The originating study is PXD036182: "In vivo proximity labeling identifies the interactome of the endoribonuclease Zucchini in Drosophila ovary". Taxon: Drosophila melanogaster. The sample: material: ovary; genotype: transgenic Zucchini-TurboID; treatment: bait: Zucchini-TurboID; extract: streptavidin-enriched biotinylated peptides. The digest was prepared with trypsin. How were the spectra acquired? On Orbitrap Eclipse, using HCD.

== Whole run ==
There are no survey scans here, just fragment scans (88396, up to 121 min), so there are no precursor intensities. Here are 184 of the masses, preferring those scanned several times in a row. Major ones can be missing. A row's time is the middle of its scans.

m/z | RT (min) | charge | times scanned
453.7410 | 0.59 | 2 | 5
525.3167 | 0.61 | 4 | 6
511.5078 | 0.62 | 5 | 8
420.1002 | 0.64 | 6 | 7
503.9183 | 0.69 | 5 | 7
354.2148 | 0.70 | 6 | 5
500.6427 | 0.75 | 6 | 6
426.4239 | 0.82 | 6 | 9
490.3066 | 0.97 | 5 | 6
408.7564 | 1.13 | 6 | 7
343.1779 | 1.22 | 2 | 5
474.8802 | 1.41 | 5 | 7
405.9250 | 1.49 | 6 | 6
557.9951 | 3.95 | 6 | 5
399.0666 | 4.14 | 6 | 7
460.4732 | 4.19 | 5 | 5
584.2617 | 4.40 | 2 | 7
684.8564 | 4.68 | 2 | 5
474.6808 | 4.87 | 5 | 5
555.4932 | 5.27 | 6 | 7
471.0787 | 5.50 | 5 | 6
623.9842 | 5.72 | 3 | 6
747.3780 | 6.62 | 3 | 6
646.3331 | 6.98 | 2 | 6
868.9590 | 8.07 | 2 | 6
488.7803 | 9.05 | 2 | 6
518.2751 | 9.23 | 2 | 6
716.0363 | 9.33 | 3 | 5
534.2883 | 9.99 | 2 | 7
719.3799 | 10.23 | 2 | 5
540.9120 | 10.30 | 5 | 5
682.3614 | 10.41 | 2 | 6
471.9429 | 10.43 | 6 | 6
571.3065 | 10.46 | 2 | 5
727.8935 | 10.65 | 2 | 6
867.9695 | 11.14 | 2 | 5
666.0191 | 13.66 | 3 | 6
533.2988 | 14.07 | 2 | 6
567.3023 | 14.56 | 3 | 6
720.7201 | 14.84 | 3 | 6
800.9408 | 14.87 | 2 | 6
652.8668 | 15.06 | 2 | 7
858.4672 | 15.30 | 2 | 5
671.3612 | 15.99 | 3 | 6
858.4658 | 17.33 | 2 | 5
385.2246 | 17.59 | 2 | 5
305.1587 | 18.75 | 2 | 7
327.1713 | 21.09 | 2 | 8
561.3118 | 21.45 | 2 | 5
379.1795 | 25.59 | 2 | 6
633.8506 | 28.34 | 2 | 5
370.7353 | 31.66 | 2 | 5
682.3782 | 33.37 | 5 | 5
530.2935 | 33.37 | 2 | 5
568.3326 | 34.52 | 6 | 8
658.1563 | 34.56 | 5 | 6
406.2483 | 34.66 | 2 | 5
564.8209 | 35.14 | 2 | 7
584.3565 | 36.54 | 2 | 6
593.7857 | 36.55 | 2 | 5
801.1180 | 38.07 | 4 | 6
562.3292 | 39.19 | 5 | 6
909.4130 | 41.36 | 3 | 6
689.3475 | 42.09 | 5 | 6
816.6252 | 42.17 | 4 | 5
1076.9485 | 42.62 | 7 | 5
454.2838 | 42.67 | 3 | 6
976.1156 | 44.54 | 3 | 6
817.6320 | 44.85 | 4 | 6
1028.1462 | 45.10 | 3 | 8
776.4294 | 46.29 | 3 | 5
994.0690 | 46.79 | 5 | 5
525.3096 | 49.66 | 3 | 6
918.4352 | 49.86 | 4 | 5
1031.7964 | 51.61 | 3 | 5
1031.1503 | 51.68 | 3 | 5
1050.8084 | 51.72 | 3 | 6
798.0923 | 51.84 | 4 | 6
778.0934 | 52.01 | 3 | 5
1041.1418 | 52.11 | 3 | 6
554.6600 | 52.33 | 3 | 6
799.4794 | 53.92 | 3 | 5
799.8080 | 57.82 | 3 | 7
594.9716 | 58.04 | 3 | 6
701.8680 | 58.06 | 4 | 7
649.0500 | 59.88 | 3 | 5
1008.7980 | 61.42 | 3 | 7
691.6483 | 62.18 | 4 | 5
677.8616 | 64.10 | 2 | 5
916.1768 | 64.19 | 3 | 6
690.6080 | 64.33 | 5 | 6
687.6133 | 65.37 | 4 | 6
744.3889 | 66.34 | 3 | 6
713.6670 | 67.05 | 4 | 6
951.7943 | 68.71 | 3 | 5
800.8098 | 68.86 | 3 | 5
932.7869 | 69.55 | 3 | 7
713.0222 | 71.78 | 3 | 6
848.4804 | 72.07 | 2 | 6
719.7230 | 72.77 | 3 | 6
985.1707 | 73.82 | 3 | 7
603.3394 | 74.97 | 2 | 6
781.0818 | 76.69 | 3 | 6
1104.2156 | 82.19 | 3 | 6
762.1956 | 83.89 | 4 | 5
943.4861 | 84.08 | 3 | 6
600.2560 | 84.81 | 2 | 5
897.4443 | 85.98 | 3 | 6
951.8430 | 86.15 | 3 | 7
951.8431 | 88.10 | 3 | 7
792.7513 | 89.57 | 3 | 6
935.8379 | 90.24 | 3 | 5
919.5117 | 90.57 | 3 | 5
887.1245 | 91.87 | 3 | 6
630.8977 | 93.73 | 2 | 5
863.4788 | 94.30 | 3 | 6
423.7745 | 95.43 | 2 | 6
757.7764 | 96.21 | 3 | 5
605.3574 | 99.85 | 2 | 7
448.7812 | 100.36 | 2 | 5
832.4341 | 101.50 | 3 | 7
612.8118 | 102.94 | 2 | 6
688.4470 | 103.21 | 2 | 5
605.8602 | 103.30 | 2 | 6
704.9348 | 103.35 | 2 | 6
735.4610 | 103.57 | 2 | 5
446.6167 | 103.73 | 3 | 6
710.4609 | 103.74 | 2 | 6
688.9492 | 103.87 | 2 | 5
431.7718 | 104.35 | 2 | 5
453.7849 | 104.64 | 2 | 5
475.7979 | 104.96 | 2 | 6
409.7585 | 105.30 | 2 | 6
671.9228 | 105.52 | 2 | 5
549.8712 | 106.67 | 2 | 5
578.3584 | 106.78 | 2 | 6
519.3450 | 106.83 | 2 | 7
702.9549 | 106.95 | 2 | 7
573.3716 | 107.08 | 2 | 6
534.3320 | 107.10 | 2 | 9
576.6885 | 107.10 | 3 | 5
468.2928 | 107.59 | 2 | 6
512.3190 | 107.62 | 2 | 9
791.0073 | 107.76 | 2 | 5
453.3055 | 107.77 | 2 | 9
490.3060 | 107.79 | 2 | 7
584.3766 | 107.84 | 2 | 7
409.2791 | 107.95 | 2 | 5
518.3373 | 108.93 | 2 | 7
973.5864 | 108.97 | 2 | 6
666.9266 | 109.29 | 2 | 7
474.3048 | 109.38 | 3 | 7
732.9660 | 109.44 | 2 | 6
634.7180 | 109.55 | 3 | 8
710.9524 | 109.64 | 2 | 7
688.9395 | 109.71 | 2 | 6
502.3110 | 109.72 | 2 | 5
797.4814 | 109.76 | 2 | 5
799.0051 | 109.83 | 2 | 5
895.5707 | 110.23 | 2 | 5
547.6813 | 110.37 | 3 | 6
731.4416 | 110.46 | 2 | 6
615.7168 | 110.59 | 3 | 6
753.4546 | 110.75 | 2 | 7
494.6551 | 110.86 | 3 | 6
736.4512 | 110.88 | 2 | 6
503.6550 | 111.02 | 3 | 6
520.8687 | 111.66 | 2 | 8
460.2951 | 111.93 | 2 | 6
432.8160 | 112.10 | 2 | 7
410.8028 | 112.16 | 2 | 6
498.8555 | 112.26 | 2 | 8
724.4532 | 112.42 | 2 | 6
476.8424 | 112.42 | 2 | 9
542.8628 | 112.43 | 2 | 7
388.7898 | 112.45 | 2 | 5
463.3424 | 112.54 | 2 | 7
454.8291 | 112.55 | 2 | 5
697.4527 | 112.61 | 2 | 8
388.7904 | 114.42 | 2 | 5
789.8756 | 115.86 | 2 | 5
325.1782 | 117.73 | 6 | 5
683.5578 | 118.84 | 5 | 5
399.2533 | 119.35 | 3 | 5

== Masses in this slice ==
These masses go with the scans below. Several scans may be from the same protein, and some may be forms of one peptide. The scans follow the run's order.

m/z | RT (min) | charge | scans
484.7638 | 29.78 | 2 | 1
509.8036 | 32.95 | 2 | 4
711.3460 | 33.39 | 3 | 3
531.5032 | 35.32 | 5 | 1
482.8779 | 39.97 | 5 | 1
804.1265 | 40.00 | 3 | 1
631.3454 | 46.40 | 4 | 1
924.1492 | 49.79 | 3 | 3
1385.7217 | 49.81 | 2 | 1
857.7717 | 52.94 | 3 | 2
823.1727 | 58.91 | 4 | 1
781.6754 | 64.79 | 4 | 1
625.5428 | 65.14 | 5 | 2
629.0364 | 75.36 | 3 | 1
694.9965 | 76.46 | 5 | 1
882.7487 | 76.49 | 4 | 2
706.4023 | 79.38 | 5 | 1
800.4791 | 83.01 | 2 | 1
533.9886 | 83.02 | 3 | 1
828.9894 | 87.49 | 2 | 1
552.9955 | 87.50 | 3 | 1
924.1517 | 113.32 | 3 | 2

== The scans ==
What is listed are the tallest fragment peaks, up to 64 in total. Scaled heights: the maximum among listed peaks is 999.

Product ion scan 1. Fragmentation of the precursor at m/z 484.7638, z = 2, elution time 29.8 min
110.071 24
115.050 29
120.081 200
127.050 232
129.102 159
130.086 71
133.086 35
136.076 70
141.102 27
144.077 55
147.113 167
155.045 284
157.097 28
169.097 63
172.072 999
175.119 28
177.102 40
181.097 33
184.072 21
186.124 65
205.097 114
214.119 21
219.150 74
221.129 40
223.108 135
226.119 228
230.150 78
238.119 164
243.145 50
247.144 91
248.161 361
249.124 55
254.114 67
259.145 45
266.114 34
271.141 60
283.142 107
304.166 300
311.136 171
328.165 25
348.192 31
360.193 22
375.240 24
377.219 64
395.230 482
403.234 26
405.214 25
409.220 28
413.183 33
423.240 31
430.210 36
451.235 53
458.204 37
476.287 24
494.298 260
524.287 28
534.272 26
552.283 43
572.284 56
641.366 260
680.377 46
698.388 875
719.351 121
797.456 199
Peaks accounted for: 147.113 y1 +K | 248.161 y2 +T | 395.230 y3 +F | 494.298 y4 +V | 641.366 y5 +F | 698.388 y6 +G | 797.456 y7 +V | 172.072 b2 +GN | 271.141 b3 +V | 328.165 b4 +G | 129.102 y1-H2O | 130.086 y1-NH3 | 230.150 y2-H2O | 377.219 y3-H2O | 476.287 y4-H2O | 680.377 y6-H2O | 155.045 b2-NH3 | 254.114 b3-NH3 | 311.136 b4-NH3 | 458.204 b5-NH3 | 144.077 a2 | 243.145 a3 | 157.097 internal-VG | 177.102 internal-GF-CO | 186.124 internal-NV-CO | 205.097 internal-GF | 214.119 internal-NV | 219.150 internal-FV-CO | 221.129 internal-FT-CO | 247.144 internal-FV | 249.124 internal-FT | 304.166 internal-VGF | 348.192 internal-VFT | 403.234 internal-VGFV | 451.235 internal-GFVF | 120.081 F immonium
ID: GNVGFVFTK (confidence 99%)

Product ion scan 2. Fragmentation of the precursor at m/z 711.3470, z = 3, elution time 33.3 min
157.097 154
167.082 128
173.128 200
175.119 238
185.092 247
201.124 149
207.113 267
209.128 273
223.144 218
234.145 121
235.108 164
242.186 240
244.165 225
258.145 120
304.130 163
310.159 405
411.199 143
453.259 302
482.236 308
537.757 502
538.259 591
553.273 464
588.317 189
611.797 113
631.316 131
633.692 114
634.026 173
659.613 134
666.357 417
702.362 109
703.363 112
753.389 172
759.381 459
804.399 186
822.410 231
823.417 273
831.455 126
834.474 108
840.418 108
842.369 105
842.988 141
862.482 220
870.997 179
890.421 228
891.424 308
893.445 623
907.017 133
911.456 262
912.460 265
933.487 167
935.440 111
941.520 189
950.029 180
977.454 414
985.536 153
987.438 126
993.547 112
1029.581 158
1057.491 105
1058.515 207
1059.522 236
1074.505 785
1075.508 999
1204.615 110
Peaks accounted for: 234.145 y2 +SK | 588.317 y3 +K[Biotin] | 702.362 y4 +N | 759.381 y5 +G | 890.421 y6 +M | 977.454 y7 +S | 1074.505 y8 +P | 537.757 y8 2+ | 411.199 b4 | 482.236 b5 +A | 553.273 b6 +A | 666.357 b7 +L | 753.389 b8 +S | 840.418 b9 +S | 911.456 b10 +A | 822.410 b9-H2O | 893.445 b10-H2O | 538.259 y8 2+ M+1 | 912.460 b10 M+1 | 1075.508 y8 M+1
ID: SSVHAALSSAFPSMGNK[Biotin]SK (confidence 90%)

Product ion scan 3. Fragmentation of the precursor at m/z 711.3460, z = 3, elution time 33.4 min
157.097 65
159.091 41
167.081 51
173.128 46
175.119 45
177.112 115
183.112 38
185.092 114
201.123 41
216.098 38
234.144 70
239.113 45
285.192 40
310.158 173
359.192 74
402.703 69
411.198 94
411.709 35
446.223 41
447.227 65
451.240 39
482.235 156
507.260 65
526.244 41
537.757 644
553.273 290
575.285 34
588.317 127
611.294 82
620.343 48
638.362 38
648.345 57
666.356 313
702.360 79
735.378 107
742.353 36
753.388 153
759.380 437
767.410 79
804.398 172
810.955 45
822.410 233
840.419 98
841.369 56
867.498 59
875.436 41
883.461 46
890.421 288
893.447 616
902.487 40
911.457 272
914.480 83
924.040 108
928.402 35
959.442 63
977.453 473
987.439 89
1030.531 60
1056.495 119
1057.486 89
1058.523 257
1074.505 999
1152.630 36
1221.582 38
The same precursor as scan 2 and at about the same time. Recurring here: scan 2's y2, y3, y4, y5, y6, y7, y8 and y8 2+.
Peaks accounted for: 234.144 y2 +SK | 588.317 y3 +K[Biotin] | 702.360 y4 +N | 759.380 y5 +G | 890.421 y6 +M | 977.453 y7 +S | 1074.505 y8 +P | 537.757 y8 2+ | 1221.582 y9 +F | 611.294 y9 2+ | 411.198 b4 | 482.235 b5 +A | 553.273 b6 +A | 666.356 b7 +L | 753.388 b8 +S | 840.419 b9 +S | 911.457 b10 +A | 1058.523 b11 +F | 742.353 y5-NH3 | 959.442 y7-H2O | 1056.495 y8-H2O | 1057.486 y8-NH3 | 648.345 b7-H2O | 735.378 b8-H2O | 822.410 b9-H2O | 411.709 b9-H2O 2+ | 893.447 b10-H2O | 447.227 b10-H2O 2+ | 638.362 a7 | 883.461 a10 | 1030.531 a11 | 157.097 internal-PS-CO | 167.081 internal-PS-H2O | 173.128 internal-LS-CO | 183.112 internal-LS-H2O | 185.092 internal-PS | 201.123 internal-LS | 359.192 internal-ALSS | 526.244 internal-GNK[Biotin] | 841.369 internal-PSMGNK[Biotin]
ID: SSVHAALSSAFPSMGNK[Biotin]SK (confidence 90%)

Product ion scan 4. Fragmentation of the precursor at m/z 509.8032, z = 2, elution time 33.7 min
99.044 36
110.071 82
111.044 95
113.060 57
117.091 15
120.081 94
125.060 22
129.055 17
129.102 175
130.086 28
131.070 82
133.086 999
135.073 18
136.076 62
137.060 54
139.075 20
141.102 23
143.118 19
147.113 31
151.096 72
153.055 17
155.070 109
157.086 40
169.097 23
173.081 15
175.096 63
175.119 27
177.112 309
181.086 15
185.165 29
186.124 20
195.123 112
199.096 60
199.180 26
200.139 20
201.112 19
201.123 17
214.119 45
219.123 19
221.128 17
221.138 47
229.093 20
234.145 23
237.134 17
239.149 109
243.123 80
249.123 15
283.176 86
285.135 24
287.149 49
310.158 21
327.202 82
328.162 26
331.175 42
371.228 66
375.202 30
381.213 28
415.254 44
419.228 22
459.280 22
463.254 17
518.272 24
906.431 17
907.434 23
Peaks accounted for: none
ID: no reliable match

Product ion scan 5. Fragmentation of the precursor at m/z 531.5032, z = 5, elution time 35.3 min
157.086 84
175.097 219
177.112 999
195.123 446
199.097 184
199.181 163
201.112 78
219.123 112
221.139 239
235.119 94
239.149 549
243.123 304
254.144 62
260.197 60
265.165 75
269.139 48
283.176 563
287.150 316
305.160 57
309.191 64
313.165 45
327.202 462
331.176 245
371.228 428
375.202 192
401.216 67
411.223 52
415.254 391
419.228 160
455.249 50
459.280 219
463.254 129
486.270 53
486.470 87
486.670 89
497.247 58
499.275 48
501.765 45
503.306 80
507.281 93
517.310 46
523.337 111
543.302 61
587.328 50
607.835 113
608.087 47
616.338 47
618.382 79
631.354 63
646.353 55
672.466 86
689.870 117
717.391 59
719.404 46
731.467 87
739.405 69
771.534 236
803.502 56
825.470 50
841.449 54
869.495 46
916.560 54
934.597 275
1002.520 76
Peaks accounted for: 517.310 y4 | 646.353 y5 +E | 717.391 y6 +A | 1002.520 y9 +GDL | 501.765 y9 2+ | 616.338 y11 2+ +TK | 411.223 y11 3+ | 689.870 y12 2+ +F | 739.405 y13 2+ +V | 841.449 y15 2+ +GF | 486.270 y22 5+ | 401.216 y3-NH3 | 201.112 y3-NH3 2+ | 199.181 a2 | 486.470 y22 5+ M+1 | 486.670 y22 5+ M+2
ID: LLPHIKGNVGFVFTKGDLAEVRDK (confidence 90%)

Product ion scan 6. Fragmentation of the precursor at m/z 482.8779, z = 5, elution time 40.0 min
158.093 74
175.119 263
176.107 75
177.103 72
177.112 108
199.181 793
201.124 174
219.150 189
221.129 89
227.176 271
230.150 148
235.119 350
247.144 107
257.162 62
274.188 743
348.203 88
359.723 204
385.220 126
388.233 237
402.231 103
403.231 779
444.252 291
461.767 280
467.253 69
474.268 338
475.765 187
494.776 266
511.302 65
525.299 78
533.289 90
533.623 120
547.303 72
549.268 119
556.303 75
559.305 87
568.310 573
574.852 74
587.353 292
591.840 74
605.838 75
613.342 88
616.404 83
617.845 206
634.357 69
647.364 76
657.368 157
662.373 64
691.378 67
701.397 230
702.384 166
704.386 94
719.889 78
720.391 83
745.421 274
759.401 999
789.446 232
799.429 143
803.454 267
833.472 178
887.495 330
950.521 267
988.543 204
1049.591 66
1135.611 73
Relative to scan 5, this peptide measures about 243.13 Da lighter. Shifted by that mass, divided by the ion's charge: that scan's y4 to 274.188 (y2 here), y5 to 403.231 (y3 here), y6 to 474.268 (y4 here), y9 to 759.401 (y7 here), y11 2+ to 494.776 (y9 2+ here).
Peaks accounted for: 175.119 y1 +R | 274.188 y2 +V | 403.231 y3 +E | 474.268 y4 +A | 587.353 y5 +L | 702.384 y6 +D | 759.401 y7 +G | 887.495 y8 +K | 444.252 y8 2+ | 988.543 y9 +T | 494.776 y9 2+ | 1135.611 y10 +F | 568.310 y10 2+ | 617.845 y11 2+ +V | 691.378 y12 2+ +F | 719.889 y13 2+ +G | 227.176 b2 +LL | 158.093 y1-NH3 | 257.162 y2-NH3 | 385.220 y3-H2O | 559.305 y10-H2O 2+ | 199.181 a2 | 219.150 internal-FV-CO | 230.150 internal-TK | 235.119 internal-PH | 247.144 internal-FV | 348.203 internal-LPH | 647.364 internal-PHIKGN | 720.391 y13 2+ M+1
ID: LLPHIKGNVGFVFTKGDLAEVR (confidence 99%)

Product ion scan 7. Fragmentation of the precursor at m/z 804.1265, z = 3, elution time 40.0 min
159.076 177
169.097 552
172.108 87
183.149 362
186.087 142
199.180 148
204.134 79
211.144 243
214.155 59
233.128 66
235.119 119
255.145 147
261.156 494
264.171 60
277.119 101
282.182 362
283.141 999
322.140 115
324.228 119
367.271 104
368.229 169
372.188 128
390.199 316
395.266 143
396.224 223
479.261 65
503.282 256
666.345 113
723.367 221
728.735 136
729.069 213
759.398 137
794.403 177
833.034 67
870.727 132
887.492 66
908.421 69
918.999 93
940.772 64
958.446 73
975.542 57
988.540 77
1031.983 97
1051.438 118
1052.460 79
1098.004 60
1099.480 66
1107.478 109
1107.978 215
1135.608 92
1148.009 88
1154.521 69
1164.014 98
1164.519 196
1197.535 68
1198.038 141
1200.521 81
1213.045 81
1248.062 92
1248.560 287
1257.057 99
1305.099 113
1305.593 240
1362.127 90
Same neutral mass as scan 6, at another charge and at about the same time. Recurring here: scan 6's y7, y8, y9 and y10.
Peaks accounted for: 759.398 y7 | 887.492 y8 +K | 988.540 y9 +T | 1135.608 y10 +F | 918.999 y17 2+ | 975.542 y18 2+ +I | 728.735 y20 3+ +PH | 324.228 b3 +LLP | 199.180 a2 | 729.069 y20 3+ M+1
ID: LLPHIKGNVGFVFTKGDLAEVR (confidence 90%)

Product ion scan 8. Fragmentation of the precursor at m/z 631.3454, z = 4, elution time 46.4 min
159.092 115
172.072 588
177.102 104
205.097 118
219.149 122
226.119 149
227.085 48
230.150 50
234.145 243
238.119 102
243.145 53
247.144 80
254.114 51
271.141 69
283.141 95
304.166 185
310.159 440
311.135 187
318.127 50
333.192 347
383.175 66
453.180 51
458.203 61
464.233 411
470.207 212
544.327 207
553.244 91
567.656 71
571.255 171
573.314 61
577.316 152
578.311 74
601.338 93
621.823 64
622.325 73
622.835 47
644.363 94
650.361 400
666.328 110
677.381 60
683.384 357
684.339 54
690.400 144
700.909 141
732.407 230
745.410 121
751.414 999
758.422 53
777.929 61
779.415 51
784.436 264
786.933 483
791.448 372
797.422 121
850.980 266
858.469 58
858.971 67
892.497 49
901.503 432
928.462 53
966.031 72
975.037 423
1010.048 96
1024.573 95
Peaks accounted for: 234.145 y2 +SK | 544.327 y9 2+ | 644.363 y11 2+ +AE | 700.909 y12 2+ +L | 758.422 y13 2+ +D | 786.933 y14 2+ +G | 850.980 y15 2+ +K | 567.656 y15 3+ | 901.503 y16 2+ +T | 601.338 y16 3+ | 975.037 y17 2+ +F | 650.361 y17 3+ | 1024.573 y18 2+ +V | 683.384 y18 3+ | 732.407 y19 3+ +F | 751.414 y20 3+ +G | 784.436 y21 3+ +V | 172.072 b2 +GN | 271.141 b3 +V | 777.929 y14-H2O 2+ | 892.497 y16-H2O 2+ | 966.031 y17-H2O 2+ | 254.114 b3-NH3 | 311.135 b4-NH3 | 458.203 b5-NH3 | 243.145 a3 | 177.102 internal-GF-CO | 205.097 internal-GF | 219.149 internal-FV-CO | 230.150 internal-TK | 247.144 internal-FV | 304.166 internal-VGF
ID: GNVGFVFTKGDLAEVRDKLLESK (confidence 99%)

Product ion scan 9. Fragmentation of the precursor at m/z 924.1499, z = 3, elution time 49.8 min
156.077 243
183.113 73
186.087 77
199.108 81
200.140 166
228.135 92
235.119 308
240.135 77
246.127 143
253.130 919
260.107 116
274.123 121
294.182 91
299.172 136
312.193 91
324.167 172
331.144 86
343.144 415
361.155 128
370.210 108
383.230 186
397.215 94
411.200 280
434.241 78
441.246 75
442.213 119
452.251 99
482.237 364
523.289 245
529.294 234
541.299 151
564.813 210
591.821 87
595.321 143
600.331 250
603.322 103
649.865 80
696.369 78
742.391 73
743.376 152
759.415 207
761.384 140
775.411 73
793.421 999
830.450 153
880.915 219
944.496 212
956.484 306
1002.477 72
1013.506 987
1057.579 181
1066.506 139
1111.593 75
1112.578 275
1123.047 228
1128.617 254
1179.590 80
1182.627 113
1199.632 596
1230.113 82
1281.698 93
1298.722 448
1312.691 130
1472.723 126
Peaks accounted for: 156.077 y1 +H | 253.130 y2 +P | 324.167 y3 +A | 411.200 y4 +S | 482.237 y5 +A | 595.321 y6 +I | 696.369 y7 +T | 793.421 y8 +P | 397.215 y8 2+ | 956.484 y9 +Y | 1013.506 y10 +G | 1112.578 y11 +V | 1312.691 y13 +LS | 1472.723 y14 +C[Carbamidomethyl] | 200.140 b2 +AK | 603.322 b5 +FQQ | 759.415 b7 +GV | 830.450 b8 +A | 944.496 b9 +N | 1057.579 b10 +L | 529.294 b10 2+ | 1128.617 b11 +A | 564.813 b11 2+ | 600.331 b12 2+ +A | 1298.722 b13 +V | 649.865 b13 2+ | 235.119 y2-H2O | 775.411 y8-H2O | 183.113 b2-NH3 | 742.391 b7-NH3 | 1111.593 b11-NH3 | 1182.627 b12-NH3 | 591.821 b12-NH3 2+ | 1281.698 b13-NH3 | 186.087 internal-QG | 199.108 internal-PT | 228.135 internal-NL | 246.127 internal-C[Carbamidomethyl]L-CO | 260.107 internal-VC[Carbamidomethyl] | 274.123 internal-C[Carbamidomethyl]L | 294.182 internal-PTI-H2O | 299.172 internal-ANL | 312.193 internal-PTI | 331.144 internal-AVC[Carbamidomethyl] | 343.144 internal-C[Carbamidomethyl]LS-H2O | 361.155 internal-C[Carbamidomethyl]LS | 370.210 internal-ANLA | 383.230 internal-PTIA | 541.299 internal-PTIASA
ID: AKFQQGVANLAAVC[Carbamidomethyl]LSVGYPTIASAPH (confidence 99%)

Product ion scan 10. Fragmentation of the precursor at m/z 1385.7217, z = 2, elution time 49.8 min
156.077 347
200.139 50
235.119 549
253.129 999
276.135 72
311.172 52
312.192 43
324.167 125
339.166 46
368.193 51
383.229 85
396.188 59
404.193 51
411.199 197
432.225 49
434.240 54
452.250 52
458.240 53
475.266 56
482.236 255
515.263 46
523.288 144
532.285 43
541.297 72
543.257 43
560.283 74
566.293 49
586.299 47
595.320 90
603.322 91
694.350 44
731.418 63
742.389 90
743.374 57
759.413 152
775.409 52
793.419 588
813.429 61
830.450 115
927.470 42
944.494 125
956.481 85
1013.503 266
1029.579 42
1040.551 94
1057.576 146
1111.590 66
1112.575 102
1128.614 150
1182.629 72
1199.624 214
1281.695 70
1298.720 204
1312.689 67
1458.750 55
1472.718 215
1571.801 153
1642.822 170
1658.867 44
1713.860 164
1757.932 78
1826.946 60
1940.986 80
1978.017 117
Same neutral mass as scan 9, at another charge and at about the same time. Recurring here: scan 9's y5, y6, y8, y9, y10, y11, y13 and y14.
Peaks accounted for: 156.077 y1 +H | 253.129 y2 +P | 324.167 y3 +A | 411.199 y4 +S | 482.236 y5 +A | 595.320 y6 +I | 793.419 y8 +PT | 956.481 y9 +Y | 1013.503 y10 +G | 1112.575 y11 +V | 1312.689 y13 +LS | 1472.718 y14 +C[Carbamidomethyl] | 1642.822 y16 +AV | 1713.860 y17 +A | 1826.946 y18 +L | 1940.986 y19 +N | 200.139 b2 +AK | 475.266 b4 +FQ | 603.322 b5 +Q | 759.413 b7 +GV | 830.450 b8 +A | 944.494 b9 +N | 1057.576 b10 +L | 1128.614 b11 +A | 1298.720 b13 +AV | 1458.750 b14 +C[Carbamidomethyl] | 1658.867 b16 +LS | 1757.932 b17 +V | 1978.017 b19 +GY | 235.119 y2-H2O | 775.409 y8-H2O | 458.240 b4-NH3 | 586.299 b5-NH3 | 742.389 b7-NH3 | 813.429 b8-NH3 | 927.470 b9-NH3 | 1040.551 b10-NH3 | 1111.590 b11-NH3 | 1182.629 b12-NH3 | 1281.695 b13-NH3 | 731.418 a7 | 1029.579 a10 | 276.135 internal-FQ | 312.192 internal-PTI | 383.229 internal-PTIA | 404.193 internal-FQQ | 532.285 internal-KFQQ | 541.297 internal-PTIASA
ID: AKFQQGVANLAAVC[Carbamidomethyl]LSVGYPTIASAPH (confidence 98%)

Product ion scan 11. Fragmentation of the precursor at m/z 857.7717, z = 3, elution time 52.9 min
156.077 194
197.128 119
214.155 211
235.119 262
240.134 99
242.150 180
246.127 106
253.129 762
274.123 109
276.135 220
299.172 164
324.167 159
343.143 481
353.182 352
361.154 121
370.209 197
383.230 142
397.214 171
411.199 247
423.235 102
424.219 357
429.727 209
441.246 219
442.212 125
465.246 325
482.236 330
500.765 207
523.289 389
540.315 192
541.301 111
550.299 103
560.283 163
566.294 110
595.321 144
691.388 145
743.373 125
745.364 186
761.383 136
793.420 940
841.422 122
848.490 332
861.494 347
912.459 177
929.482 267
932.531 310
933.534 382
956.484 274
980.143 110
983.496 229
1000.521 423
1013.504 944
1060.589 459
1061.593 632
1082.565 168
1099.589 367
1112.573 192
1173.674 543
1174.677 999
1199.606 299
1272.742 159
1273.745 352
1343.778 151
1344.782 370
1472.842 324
Compared with scan 9, the neutral mass is about 199.13 Da lighter. The peaks in common include scan 9's y4, y5, y6, y8, y8 2+, y9, y10 and y11. Shifted by that mass: that scan's b7 to 560.283 (b5 here), b9 to 745.364 (b7 here), b11 to 929.482 (b9 here), b13 to 1099.589 (b11 here).
Peaks accounted for: 156.077 y1 +H | 253.129 y2 +P | 324.167 y3 +A | 411.199 y4 +S | 482.236 y5 +A | 595.321 y6 +I | 793.420 y8 +PT | 397.214 y8 2+ | 956.484 y9 +Y | 1013.504 y10 +G | 1112.573 y11 +V | 1199.606 y12 +S | 276.135 b2 +FQ | 560.283 b5 +QGV | 745.364 b7 +AN | 929.482 b9 +LA | 1000.521 b10 +A | 1099.589 b11 +V | 235.119 y2-H2O | 841.422 b8-NH3 | 912.459 b9-NH3 | 983.496 b10-NH3 | 1082.565 b11-NH3 | 242.150 internal-AAV | 299.172 internal-ANL | 343.143 internal-C[Carbamidomethyl]LS-H2O | 361.154 internal-C[Carbamidomethyl]LS | 370.209 internal-ANLA | 383.230 internal-PTIA | 541.301 internal-PTIASA
ID: FQQGVANLAAVC[Carbamidomethyl]LSVGYPTIASAPH (confidence 99%)

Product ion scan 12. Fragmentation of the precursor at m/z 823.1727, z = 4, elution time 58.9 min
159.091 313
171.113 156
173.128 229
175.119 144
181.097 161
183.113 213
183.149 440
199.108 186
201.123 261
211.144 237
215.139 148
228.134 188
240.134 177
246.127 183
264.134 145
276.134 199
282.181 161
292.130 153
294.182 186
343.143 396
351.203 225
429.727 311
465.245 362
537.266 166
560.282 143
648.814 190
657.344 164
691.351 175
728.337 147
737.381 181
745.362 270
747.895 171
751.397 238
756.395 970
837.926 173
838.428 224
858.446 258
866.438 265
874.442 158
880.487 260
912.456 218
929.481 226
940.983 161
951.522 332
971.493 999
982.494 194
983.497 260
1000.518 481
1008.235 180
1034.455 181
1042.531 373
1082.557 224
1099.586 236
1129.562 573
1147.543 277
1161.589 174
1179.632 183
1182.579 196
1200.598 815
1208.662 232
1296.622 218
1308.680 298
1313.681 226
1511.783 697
Relative to scan 11, the neutral mass is about 718.37 Da heavier. The peaks in common include that scan's b2, b5, b7, b9, b10 and b11. Moved by the same mass: that scan's y1 to 874.442 (y8 here), y2 to 971.493 (y9 here), y3 to 1042.531 (y10 here), y4 to 1129.562 (y11 here), y5 to 1200.598 (y12 here).
Peaks accounted for: 294.182 y2 +FK | 351.203 y3 +G | 537.266 y5 +AN[Deamidated] | 737.381 y7 +SI | 874.442 y8 +H | 971.493 y9 +P | 1042.531 y10 +A | 1129.562 y11 +S | 1200.598 y12 +A | 1313.681 y13 +I | 657.344 y13 2+ | 1511.783 y15 +PT | 756.395 y15 2+ | 837.926 y16 2+ +Y | 866.438 y17 2+ +G | 276.134 b2 +FQ | 560.282 b5 +QGV | 745.362 b7 +AN | 858.446 b8 +L | 929.481 b9 +A | 1000.518 b10 +A | 1099.586 b11 +V | 1182.579 y12-H2O | 728.337 b7-NH3 | 912.456 b9-NH3 | 983.497 b10-NH3 | 1082.557 b11-NH3 | 171.113 internal-VA | 173.128 internal-LS-CO | 181.097 internal-PT-H2O | 183.113 internal-LS-H2O | 199.108 internal-PT | 201.123 internal-LS | 215.139 internal-TI | 228.134 internal-NL | 838.428 y16 2+ M+1
ID: FQQGVANLAAVC[Carbamidomethyl]LSVGYPTIASAPHSIAN[Deamidated]GFK (confidence 85%) or none of these (confidence 15%)

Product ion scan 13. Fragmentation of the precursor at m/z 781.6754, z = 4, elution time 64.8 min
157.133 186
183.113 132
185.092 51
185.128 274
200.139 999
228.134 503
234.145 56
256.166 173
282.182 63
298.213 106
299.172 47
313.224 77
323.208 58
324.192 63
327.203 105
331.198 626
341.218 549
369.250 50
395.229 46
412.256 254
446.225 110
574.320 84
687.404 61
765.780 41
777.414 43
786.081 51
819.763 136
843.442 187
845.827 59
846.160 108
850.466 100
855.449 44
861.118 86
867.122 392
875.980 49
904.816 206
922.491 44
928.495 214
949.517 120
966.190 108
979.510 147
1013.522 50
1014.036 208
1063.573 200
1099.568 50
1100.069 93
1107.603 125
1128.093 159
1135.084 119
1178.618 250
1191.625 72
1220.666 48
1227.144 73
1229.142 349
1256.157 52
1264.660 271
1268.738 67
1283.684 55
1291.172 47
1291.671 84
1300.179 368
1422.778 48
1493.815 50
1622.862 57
Peaks accounted for: 234.145 y2 +SK | 331.198 y3 +P | 446.225 y4 +D | 574.320 y5 +K | 687.404 y6 +I | 850.466 y7 +Y | 979.510 y8 +E | 1107.603 y9 +K | 1422.778 y12 +TTI | 1493.815 y13 +A | 1622.862 y14 +E | 875.980 y15 2+ +K | 949.517 y16 2+ +F | 1014.036 y17 2+ +E | 1063.573 y18 2+ +V | 1128.093 y19 2+ +E | 1178.618 y20 2+ +T | 786.081 y20 3+ | 1229.142 y21 2+ +T | 819.763 y21 3+ | 1264.660 y22 2+ +A | 843.442 y22 3+ | 1300.179 y23 2+ +A | 867.122 y23 3+ | 904.816 y24 3+ +I | 928.495 y25 3+ +A | 966.190 y26 3+ +L | 228.134 b2 +NL | 341.218 b3 +L | 412.256 b4 +A | 1256.157 y22-NH3 2+ | 1291.172 y23-H2O 2+ | 1291.671 y23-NH3 2+ | 323.208 b3-H2O | 324.192 b3-NH3 | 395.229 b4-NH3 | 200.139 a2 | 313.224 a3 | 777.414 parent-NH3 4+ | 157.133 internal-LA-CO | 185.092 internal-PS | 185.128 internal-LA | 256.166 internal-AIA | 298.213 internal-LLA | 327.203 internal-AIAA | 369.250 internal-LAIA
ID: NLLAIAATTEVEFKEATTIKEYIKDPSK (confidence 99%)

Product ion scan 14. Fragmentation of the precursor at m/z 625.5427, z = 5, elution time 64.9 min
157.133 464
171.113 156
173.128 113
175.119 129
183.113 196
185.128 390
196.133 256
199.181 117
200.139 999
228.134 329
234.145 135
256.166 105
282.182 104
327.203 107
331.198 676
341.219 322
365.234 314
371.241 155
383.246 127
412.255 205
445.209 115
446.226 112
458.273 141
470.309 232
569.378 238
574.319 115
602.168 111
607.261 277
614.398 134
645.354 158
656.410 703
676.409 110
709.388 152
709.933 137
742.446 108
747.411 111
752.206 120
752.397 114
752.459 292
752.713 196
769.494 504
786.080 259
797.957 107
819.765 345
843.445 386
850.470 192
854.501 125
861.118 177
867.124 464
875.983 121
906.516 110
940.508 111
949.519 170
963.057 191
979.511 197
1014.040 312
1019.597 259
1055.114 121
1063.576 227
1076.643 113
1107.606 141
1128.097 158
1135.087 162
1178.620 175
Same neutral mass as scan 13, in a different charge state and at about the same time. The peaks in common include that scan's y17 2+, y18 2+, y19 2+, y20 2+, y20 3+, y21 3+, y22 3+ and y23 3+.
Peaks accounted for: 234.145 y2 +SK | 331.198 y3 +P | 446.226 y4 +D | 574.319 y5 +K | 850.470 y7 +YI | 979.511 y8 +E | 1107.606 y9 +K | 747.411 y13 2+ | 875.983 y15 2+ +KE | 949.519 y16 2+ +F | 1014.040 y17 2+ +E | 1063.576 y18 2+ +V | 709.388 y18 3+ | 1128.097 y19 2+ +E | 752.397 y19 3+ | 1178.620 y20 2+ +T | 786.080 y20 3+ | 819.765 y21 3+ +T | 843.445 y22 3+ +A | 867.124 y23 3+ +A | 228.134 b2 +NL | 341.219 b3 +L | 412.255 b4 +A | 940.508 y16-H2O 2+ | 200.139 a2 | 157.133 internal-LA-CO | 185.128 internal-LA | 256.166 internal-AIA | 327.203 internal-AIAA
ID: NLLAIAATTEVEFKEATTIKEYIKDPSK (confidence 99%)

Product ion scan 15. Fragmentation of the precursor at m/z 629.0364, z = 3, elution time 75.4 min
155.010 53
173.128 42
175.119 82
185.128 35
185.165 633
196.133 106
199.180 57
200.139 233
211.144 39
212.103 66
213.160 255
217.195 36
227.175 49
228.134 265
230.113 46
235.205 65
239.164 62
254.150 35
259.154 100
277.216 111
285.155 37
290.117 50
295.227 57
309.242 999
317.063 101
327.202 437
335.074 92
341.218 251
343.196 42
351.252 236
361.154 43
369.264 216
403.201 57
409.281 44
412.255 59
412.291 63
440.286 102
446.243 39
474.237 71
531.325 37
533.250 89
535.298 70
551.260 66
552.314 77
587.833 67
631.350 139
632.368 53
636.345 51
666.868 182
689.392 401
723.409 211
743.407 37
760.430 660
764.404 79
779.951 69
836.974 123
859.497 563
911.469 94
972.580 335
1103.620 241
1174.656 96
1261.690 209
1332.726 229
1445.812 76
Peaks accounted for: 175.119 y1 +R | 531.325 y4 +VKE | 632.368 y5 +T | 689.392 y6 +G | 760.430 y7 +A | 859.497 y8 +V | 972.580 y9 +L | 1103.620 y10 +M | 552.314 y10 2+ | 1174.656 y11 +A | 587.833 y11 2+ | 1261.690 y12 +S | 631.350 y12 2+ | 1332.726 y13 +A | 666.868 y13 2+ | 1445.812 y14 +L | 723.409 y14 2+ | 779.951 y15 2+ +L | 836.974 y16 2+ +N | 213.160 b2 +VI | 327.202 b3 +N | 440.286 b4 +L | 743.407 y7-NH3 | 185.165 a2 | 412.291 a4 | 185.128 internal-LA | 199.180 internal-LL-CO | 200.139 internal-IN-CO | 212.103 internal-ASA-H2O | 227.175 internal-LL | 228.134 internal-IN | 230.113 internal-ASA | 290.117 internal-SAM | 341.218 internal-INL | 343.196 internal-LASA | 361.154 internal-ASAM | 403.201 internal-SAML | 412.255 internal-NLLA
ID: VINLLASAMLVAGTVKER (confidence 99%)
Probably co-isolated: SSFNGIVATVFGATGFVGR [z=3] - 535.298 y5 | 636.345 y6 | 764.404 y8 | 911.469 y9

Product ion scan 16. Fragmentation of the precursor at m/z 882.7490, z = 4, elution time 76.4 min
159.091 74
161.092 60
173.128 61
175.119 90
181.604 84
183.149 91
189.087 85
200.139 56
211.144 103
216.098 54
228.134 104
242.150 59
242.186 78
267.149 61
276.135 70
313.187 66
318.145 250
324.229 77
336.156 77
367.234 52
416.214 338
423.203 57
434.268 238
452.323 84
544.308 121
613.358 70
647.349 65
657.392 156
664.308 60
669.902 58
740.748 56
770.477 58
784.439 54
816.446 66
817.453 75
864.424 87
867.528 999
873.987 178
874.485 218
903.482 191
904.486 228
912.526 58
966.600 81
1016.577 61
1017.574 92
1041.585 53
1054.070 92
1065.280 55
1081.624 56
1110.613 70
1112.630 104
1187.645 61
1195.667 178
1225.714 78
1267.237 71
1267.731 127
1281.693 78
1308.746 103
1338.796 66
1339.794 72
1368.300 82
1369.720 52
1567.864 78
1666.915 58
Peaks accounted for: 416.214 y4 | 544.308 y5 +K | 657.392 y6 +L | 770.477 y7 +I | 867.528 y8 +P | 434.268 y8 2+ | 966.600 y9 +V | 1081.624 y10 +D | 1195.667 y11 +N | 1308.746 y12 +I | 1267.237 y23 2+ | 189.087 b2 +TS | 336.156 b3 +F | 1054.070 b19 2+ | 1110.613 b20 2+ +I | 740.748 b20 3+ | 1281.693 b23 2+ +IND | 318.145 b3-H2O | 664.308 b6-H2O | 864.424 b8-H2O | 161.092 a2 | 183.149 internal-IP-CO | 200.139 internal-IN-CO | 211.144 internal-IP | 228.134 internal-IN | 242.186 internal-KI | 276.135 internal-FQ | 313.187 internal-QAL | 324.229 internal-PIL | 423.203 internal-FFQ | 452.323 internal-PILK | 1267.731 y23 2+ M+1
ID: TSFFQALSIPTKISK[Carbamidomethyl]GTIEIINDVPILKPGDK (confidence 15%) or TSFFQALSIPTK[Carbamidomethyl]ISKGTIEIINDVPILKPGDK (confidence 15%) or TSFFQALSIPTKISKGTIE[Carbamidomethyl]IINDVPILKPGDK (confidence 5%) or none of these (confidence 65%)
Too few site-determining ions to place the modification firmly.

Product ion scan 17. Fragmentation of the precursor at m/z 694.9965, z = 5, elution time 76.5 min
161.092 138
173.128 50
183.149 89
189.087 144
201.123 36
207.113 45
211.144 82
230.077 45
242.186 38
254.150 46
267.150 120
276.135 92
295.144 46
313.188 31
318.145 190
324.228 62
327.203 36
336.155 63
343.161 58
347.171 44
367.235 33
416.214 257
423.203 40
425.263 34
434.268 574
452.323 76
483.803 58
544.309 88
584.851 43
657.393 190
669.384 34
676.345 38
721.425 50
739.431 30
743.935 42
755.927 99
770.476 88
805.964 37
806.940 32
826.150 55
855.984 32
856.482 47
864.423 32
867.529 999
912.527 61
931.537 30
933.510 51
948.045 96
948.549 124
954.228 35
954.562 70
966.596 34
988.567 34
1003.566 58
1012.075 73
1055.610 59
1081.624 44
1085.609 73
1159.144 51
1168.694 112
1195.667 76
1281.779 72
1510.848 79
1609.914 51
Peaks accounted for: 416.214 y4 | 544.309 y5 +K | 657.393 y6 +L | 770.476 y7 +I | 867.529 y8 +P | 434.268 y8 2+ | 966.596 y9 +V | 483.803 y9 2+ | 1081.624 y10 +D | 1195.667 y11 +N | 826.150 y23 3+ | 954.228 y27 3+ | 189.087 b2 +TS | 336.155 b3 +F | 425.263 y8-H2O 2+ | 318.145 b3-H2O | 864.423 b8-H2O | 161.092 a2 | 173.128 internal-LS-CO | 183.149 internal-IP-CO | 201.123 internal-LS | 211.144 internal-IP | 230.077 internal-ND | 242.186 internal-KI | 267.150 internal-FF-CO | 276.135 internal-FQ | 295.144 internal-FF | 313.188 internal-QAL | 324.228 internal-PIL | 327.203 internal-PTK | 343.161 internal-IND | 347.171 internal-FQA | 423.203 internal-FFQ | 452.323 internal-PILK | 954.562 y27 3+ M+1
ID: TSFFQALSIPTKISKGTIEIINDVPILKPGDK (confidence 90%)

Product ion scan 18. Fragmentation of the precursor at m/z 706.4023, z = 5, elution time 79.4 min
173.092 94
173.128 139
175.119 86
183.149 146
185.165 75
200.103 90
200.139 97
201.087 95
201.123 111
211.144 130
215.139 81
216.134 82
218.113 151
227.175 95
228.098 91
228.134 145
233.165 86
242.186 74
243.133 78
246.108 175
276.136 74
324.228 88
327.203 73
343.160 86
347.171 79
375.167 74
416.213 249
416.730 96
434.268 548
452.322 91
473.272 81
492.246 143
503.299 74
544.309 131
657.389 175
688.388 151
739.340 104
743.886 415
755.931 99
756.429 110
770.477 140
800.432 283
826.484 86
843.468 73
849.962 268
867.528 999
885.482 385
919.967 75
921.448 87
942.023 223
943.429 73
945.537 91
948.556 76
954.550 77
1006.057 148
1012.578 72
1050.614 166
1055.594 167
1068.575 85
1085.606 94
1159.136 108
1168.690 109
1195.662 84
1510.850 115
Peaks accounted for: 416.213 y4 | 544.309 y5 +K | 657.389 y6 +L | 770.477 y7 +I | 867.528 y8 +P | 434.268 y8 2+ | 1195.662 y11 +NDV | 246.108 b2 +[Carbamidomethyl]-TS | 739.340 b6 | 228.098 b2-H2O | 375.167 b3-H2O | 921.448 b8-H2O | 218.113 a2 | 324.228 internal-PIL | 327.203 internal-PTK | 343.160 internal-IND | 347.171 internal-FQA | 452.322 internal-PILK
ID: [Carbamidomethyl]-TSFFQALSIPTKISKGTIEIINDVPILKPGDK (confidence 35%) or none of these (confidence 65%)

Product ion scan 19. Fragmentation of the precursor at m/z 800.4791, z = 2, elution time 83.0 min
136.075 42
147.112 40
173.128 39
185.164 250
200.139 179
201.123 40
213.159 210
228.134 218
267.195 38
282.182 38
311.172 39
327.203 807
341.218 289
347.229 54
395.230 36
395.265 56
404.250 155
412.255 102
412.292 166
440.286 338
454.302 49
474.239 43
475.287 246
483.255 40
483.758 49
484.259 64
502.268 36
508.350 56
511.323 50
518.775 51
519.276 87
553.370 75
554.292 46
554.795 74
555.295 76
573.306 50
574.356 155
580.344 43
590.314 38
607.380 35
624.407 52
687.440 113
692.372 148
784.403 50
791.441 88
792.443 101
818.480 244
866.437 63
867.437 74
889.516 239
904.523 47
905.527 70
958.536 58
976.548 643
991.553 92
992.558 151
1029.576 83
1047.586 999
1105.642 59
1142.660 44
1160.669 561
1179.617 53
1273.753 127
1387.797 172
Relative to scan 15, this peptide measures about 285.14 Da lighter. Recurring here: scan 15's b2, b3 and b4. Moved by the same mass: scan 15's y5 to 347.229 (y3 here), y6 to 404.250 (y4 here), y7 to 475.287 (y5 here), y8 to 574.356 (y6 here), y9 to 687.440 (y7 here).
Peaks accounted for: 147.112 y1 +K | 347.229 y3 +TV | 404.250 y4 +G | 475.287 y5 +A | 574.356 y6 +V | 687.440 y7 +L | 818.480 y8 +M | 889.516 y9 +A | 976.548 y10 +S | 1047.586 y11 +A | 1160.669 y12 +L | 1273.753 y13 +L | 1387.797 y14 +N | 213.159 b2 +VI | 327.203 b3 +N | 440.286 b4 +L | 553.370 b5 +L | 624.407 b6 +A | 958.536 y10-H2O | 1029.576 y11-H2O | 1142.660 y12-H2O | 607.380 b6-NH3 | 185.164 a2 | 412.292 a4 | 173.128 internal-TV-CO | 200.139 internal-IN-CO | 201.123 internal-TV | 228.134 internal-IN | 341.218 internal-INL | 412.255 internal-NLLA | 454.302 internal-INLL
ID: VINLLASAMLVAGTVK (confidence 99%)
Probably co-isolated: EIHSTGAGLVAAALISIVPGYISR [z=3] - 692.372 y6 | 791.441 y7 | 866.437 b9 | 904.523 y8 | 991.553 y9

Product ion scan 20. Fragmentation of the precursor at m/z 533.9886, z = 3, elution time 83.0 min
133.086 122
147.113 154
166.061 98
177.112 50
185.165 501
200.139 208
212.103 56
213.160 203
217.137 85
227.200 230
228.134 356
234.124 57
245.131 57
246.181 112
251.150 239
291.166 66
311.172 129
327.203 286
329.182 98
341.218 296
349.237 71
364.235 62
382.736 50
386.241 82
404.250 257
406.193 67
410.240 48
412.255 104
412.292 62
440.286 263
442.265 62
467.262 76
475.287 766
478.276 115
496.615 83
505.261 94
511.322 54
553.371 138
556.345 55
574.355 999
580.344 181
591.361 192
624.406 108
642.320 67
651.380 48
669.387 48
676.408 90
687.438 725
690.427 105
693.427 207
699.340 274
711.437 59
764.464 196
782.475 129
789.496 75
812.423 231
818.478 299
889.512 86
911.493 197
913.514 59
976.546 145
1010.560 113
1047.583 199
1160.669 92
Same neutral mass as scan 19, at another charge and at about the same time. The peaks in common include scan 19's y5, y6, y7, y8, y9, y10, y11 and y12.
Peaks accounted for: 147.113 y1 +K | 246.181 y2 +V | 404.250 y4 +GT | 475.287 y5 +A | 574.355 y6 +V | 687.438 y7 +L | 818.478 y8 +M | 889.512 y9 +A | 976.546 y10 +S | 1047.583 y11 +A | 1160.669 y12 +L | 213.160 b2 +VI | 327.203 b3 +N | 440.286 b4 +L | 553.371 b5 +L | 624.406 b6 +A | 711.437 b7 +S | 782.475 b8 +A | 913.514 b9 +M | 386.241 y4-H2O | 556.345 y6-H2O | 693.427 b7-H2O | 764.464 b8-H2O | 185.165 a2 | 412.292 a4 | 200.139 internal-IN-CO | 217.137 internal-ML-CO | 228.134 internal-IN | 245.131 internal-ML | 329.182 internal-VAGT | 341.218 internal-INL | 412.255 internal-NLLA
ID: VINLLASAMLVAGTVK (confidence 99%)

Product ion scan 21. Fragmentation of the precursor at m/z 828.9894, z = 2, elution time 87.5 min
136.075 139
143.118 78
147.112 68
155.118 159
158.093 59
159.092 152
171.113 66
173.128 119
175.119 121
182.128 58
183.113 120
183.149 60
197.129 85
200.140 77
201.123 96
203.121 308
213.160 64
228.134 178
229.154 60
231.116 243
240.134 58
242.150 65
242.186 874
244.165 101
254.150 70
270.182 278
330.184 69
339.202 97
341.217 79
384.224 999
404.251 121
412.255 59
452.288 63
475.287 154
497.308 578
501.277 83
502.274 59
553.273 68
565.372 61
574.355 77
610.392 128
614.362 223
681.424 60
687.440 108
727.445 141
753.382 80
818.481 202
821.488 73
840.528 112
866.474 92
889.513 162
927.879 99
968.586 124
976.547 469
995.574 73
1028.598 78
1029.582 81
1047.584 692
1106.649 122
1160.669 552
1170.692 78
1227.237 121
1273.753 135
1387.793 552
Against scan 20, this peptide measures about 57.02 Da heavier. The peaks in common include that scan's y5, y6, y7, y8, y9, y10, y11 and y12. Moved by the same mass: scan 20's b2 to 270.182, b3 to 384.224, b4 to 497.308, b5 to 610.392, b6 to 681.424.
Peaks accounted for: 147.112 y1 +K | 404.251 y4 +GTV | 475.287 y5 +A | 574.355 y6 +V | 687.440 y7 +L | 818.481 y8 +M | 889.513 y9 +A | 976.547 y10 +S | 1047.584 y11 +A | 1160.669 y12 +L | 1273.753 y13 +L | 1387.793 y14 +N | 270.182 b2 +[Carbamidomethyl]-VI | 384.224 b3 +N | 497.308 b4 +L | 610.392 b5 +L | 681.424 b6 +A | 229.154 y2-NH3 | 1029.582 y11-H2O | 821.488 b8-H2O | 242.186 a2 | 143.118 internal-VA-CO | 171.113 internal-VA | 173.128 internal-TV-CO | 183.113 internal-TV-H2O | 200.140 internal-IN-CO | 201.123 internal-TV | 213.160 internal-LV | 228.134 internal-IN | 341.217 internal-INL | 412.255 internal-NLLA
ID: [Carbamidomethyl]-VINLLASAMLVAGTVK (confidence 70%) or none of these (confidence 30%)

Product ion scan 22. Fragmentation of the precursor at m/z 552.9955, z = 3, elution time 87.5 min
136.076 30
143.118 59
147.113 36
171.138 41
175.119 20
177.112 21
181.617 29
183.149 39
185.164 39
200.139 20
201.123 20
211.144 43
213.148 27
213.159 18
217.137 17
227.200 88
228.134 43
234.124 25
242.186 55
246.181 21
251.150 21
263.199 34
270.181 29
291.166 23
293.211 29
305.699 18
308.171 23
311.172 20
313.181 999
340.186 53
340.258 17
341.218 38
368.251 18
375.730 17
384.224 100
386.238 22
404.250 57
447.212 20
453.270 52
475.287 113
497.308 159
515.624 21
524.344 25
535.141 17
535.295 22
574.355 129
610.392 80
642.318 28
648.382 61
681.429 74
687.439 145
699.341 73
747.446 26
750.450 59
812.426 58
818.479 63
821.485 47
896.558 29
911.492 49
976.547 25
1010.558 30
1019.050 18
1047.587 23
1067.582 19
Relative to scan 20, the neutral mass is about 57.02 Da heavier. The peaks in common include that scan's y2, y4, y5, y6, y7, y8, y10 and y11. Moved by the same mass: scan 20's b2 to 270.181, b3 to 384.224, b4 to 497.308, b5 to 610.392, b6 to 681.429.
Peaks accounted for: 147.113 y1 +K | 246.181 y2 +V | 404.250 y4 +GT | 475.287 y5 +A | 574.355 y6 +V | 687.439 y7 +L | 818.479 y8 +M | 976.547 y10 +SA | 1047.587 y11 +A | 270.181 b2 +[Carbamidomethyl]-VI | 384.224 b3 +N | 497.308 b4 +L | 610.392 b5 +L | 681.429 b6 +A | 386.238 y4-H2O | 750.450 b7-H2O | 821.485 b8-H2O | 242.186 a2 | 228.134 internal-VAG | 341.218 internal-INL
ID: [Carbamidomethyl]-VINLLASAMLVAGTVK (confidence 75%) or none of these (confidence 25%)

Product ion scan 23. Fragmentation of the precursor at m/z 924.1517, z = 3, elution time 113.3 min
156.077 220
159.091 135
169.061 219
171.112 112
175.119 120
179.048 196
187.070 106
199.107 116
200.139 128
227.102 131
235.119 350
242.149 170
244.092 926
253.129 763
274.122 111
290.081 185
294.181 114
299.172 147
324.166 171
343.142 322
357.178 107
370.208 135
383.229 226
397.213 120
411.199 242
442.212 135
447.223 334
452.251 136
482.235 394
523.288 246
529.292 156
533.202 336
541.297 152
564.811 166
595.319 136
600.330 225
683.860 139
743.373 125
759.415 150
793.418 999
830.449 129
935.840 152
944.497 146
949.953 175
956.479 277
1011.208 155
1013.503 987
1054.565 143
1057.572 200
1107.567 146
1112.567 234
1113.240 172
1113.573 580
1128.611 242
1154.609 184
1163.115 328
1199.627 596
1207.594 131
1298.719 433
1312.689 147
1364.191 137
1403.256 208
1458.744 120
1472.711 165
The same neutral mass as scan 10, in a different charge state, but 63 min later. The peaks in common include that scan's y5, y6, y8, y9, y10, y11, y13 and y14.
Peaks accounted for: 156.077 y1 +H | 253.129 y2 +P | 324.166 y3 +A | 411.199 y4 +S | 482.235 y5 +A | 595.319 y6 +I | 793.418 y8 +PT | 397.213 y8 2+ | 956.479 y9 +Y | 1013.503 y10 +G | 1112.567 y11 +V | 1312.689 y13 +LS | 1472.711 y14 +C[Carbamidomethyl] | 200.139 b2 +AK | 759.415 b7 | 830.449 b8 +A | 944.497 b9 +N | 1057.572 b10 +L | 529.292 b10 2+ | 1128.611 b11 +A | 564.811 b11 2+ | 600.330 b12 2+ +A | 1298.719 b13 +V | 1458.744 b14 +C[Carbamidomethyl] | 235.119 y2-H2O | 171.112 internal-VA | 199.107 internal-PT | 242.149 internal-AAV | 274.122 internal-C[Carbamidomethyl]L | 299.172 internal-ANL | 370.208 internal-ANLA | 383.229 internal-PTIA | 541.297 internal-PTIASA
ID: AKFQQGVANLAAVC[Carbamidomethyl]LSVGYPTIASAPH (confidence 99%)

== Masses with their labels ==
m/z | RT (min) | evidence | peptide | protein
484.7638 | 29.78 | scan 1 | GNVGFVFTK | RpLP0
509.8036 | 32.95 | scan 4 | unknown | -
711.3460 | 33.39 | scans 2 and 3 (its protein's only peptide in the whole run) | SSVHAALSSAFPSMGNK[Biotin]SK | kis (rests on one peptide)
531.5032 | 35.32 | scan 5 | LLPHIKGNVGFVFTKGDLAEVRDK | RpLP0
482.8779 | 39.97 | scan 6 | LLPHIKGNVGFVFTKGDLAEVR | RpLP0
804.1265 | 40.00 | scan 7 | LLPHIKGNVGFVFTKGDLAEVR | RpLP0
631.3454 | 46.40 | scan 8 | GNVGFVFTKGDLAEVRDKLLESK | RpLP0
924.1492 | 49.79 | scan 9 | AKFQQGVANLAAVC[Carbamidomethyl]LSVGYPTIASAPH | RpLP0
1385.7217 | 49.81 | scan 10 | AKFQQGVANLAAVC[Carbamidomethyl]LSVGYPTIASAPH | RpLP0
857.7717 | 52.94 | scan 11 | FQQGVANLAAVC[Carbamidomethyl]LSVGYPTIASAPH | RpLP0
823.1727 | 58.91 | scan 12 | FQQGVANLAAVC[Carbamidomethyl]LSVGYPTIASAPHSIAN[Deamidated]GFK | RpLP0
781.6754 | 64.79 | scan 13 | NLLAIAATTEVEFKEATTIKEYIKDPSK | RpLP0
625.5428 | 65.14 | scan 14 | NLLAIAATTEVEFKEATTIKEYIKDPSK | RpLP0
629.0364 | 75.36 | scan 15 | VINLLASAMLVAGTVKER | LP21121p (Q4QQB9)
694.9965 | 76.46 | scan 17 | TSFFQALSIPTKISKGTIEIINDVPILKPGDK | RpLP0
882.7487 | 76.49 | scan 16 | TSFFQALSIPTKISK[Carbamidomethyl]GTIEIINDVPILKPGDK (only a guess) | RpLP0, if the peptide is right
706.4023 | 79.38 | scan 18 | [Carbamidomethyl]-TSFFQALSIPTKISKGTIEIINDVPILKPGDK (only a guess) | RpLP0, if the peptide is right
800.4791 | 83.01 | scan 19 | VINLLASAMLVAGTVK | LP21121p (Q4QQB9)
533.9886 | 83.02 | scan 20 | VINLLASAMLVAGTVK | LP21121p (Q4QQB9)
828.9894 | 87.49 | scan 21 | [Carbamidomethyl]-VINLLASAMLVAGTVK (uncertain) | LP21121p (Q4QQB9), if the peptide is right
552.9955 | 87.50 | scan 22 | [Carbamidomethyl]-VINLLASAMLVAGTVK (uncertain) | LP21121p (Q4QQB9), if the peptide is right
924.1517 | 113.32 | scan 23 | AKFQQGVANLAAVC[Carbamidomethyl]LSVGYPTIASAPH | RpLP0

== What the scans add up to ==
- Scans 1, 5, 6, 7, 8, 9, 10, 11, 12, 13, 14, 17 and 23: 9 peptides of Large ribosomal subunit protein uL10 (RpLP0, P19889). These scans cover residues 78-106, 135-166 and 213-274 of its 317 residues. Scans 16 and 18 may belong here too.
- Scans 15, 19 and 20: 2 peptides of LP21121p (dmCG15098, Q4QQB9). These scans cover residues 76-93 of its 186 residues. Scans 21 and 22 may belong here too.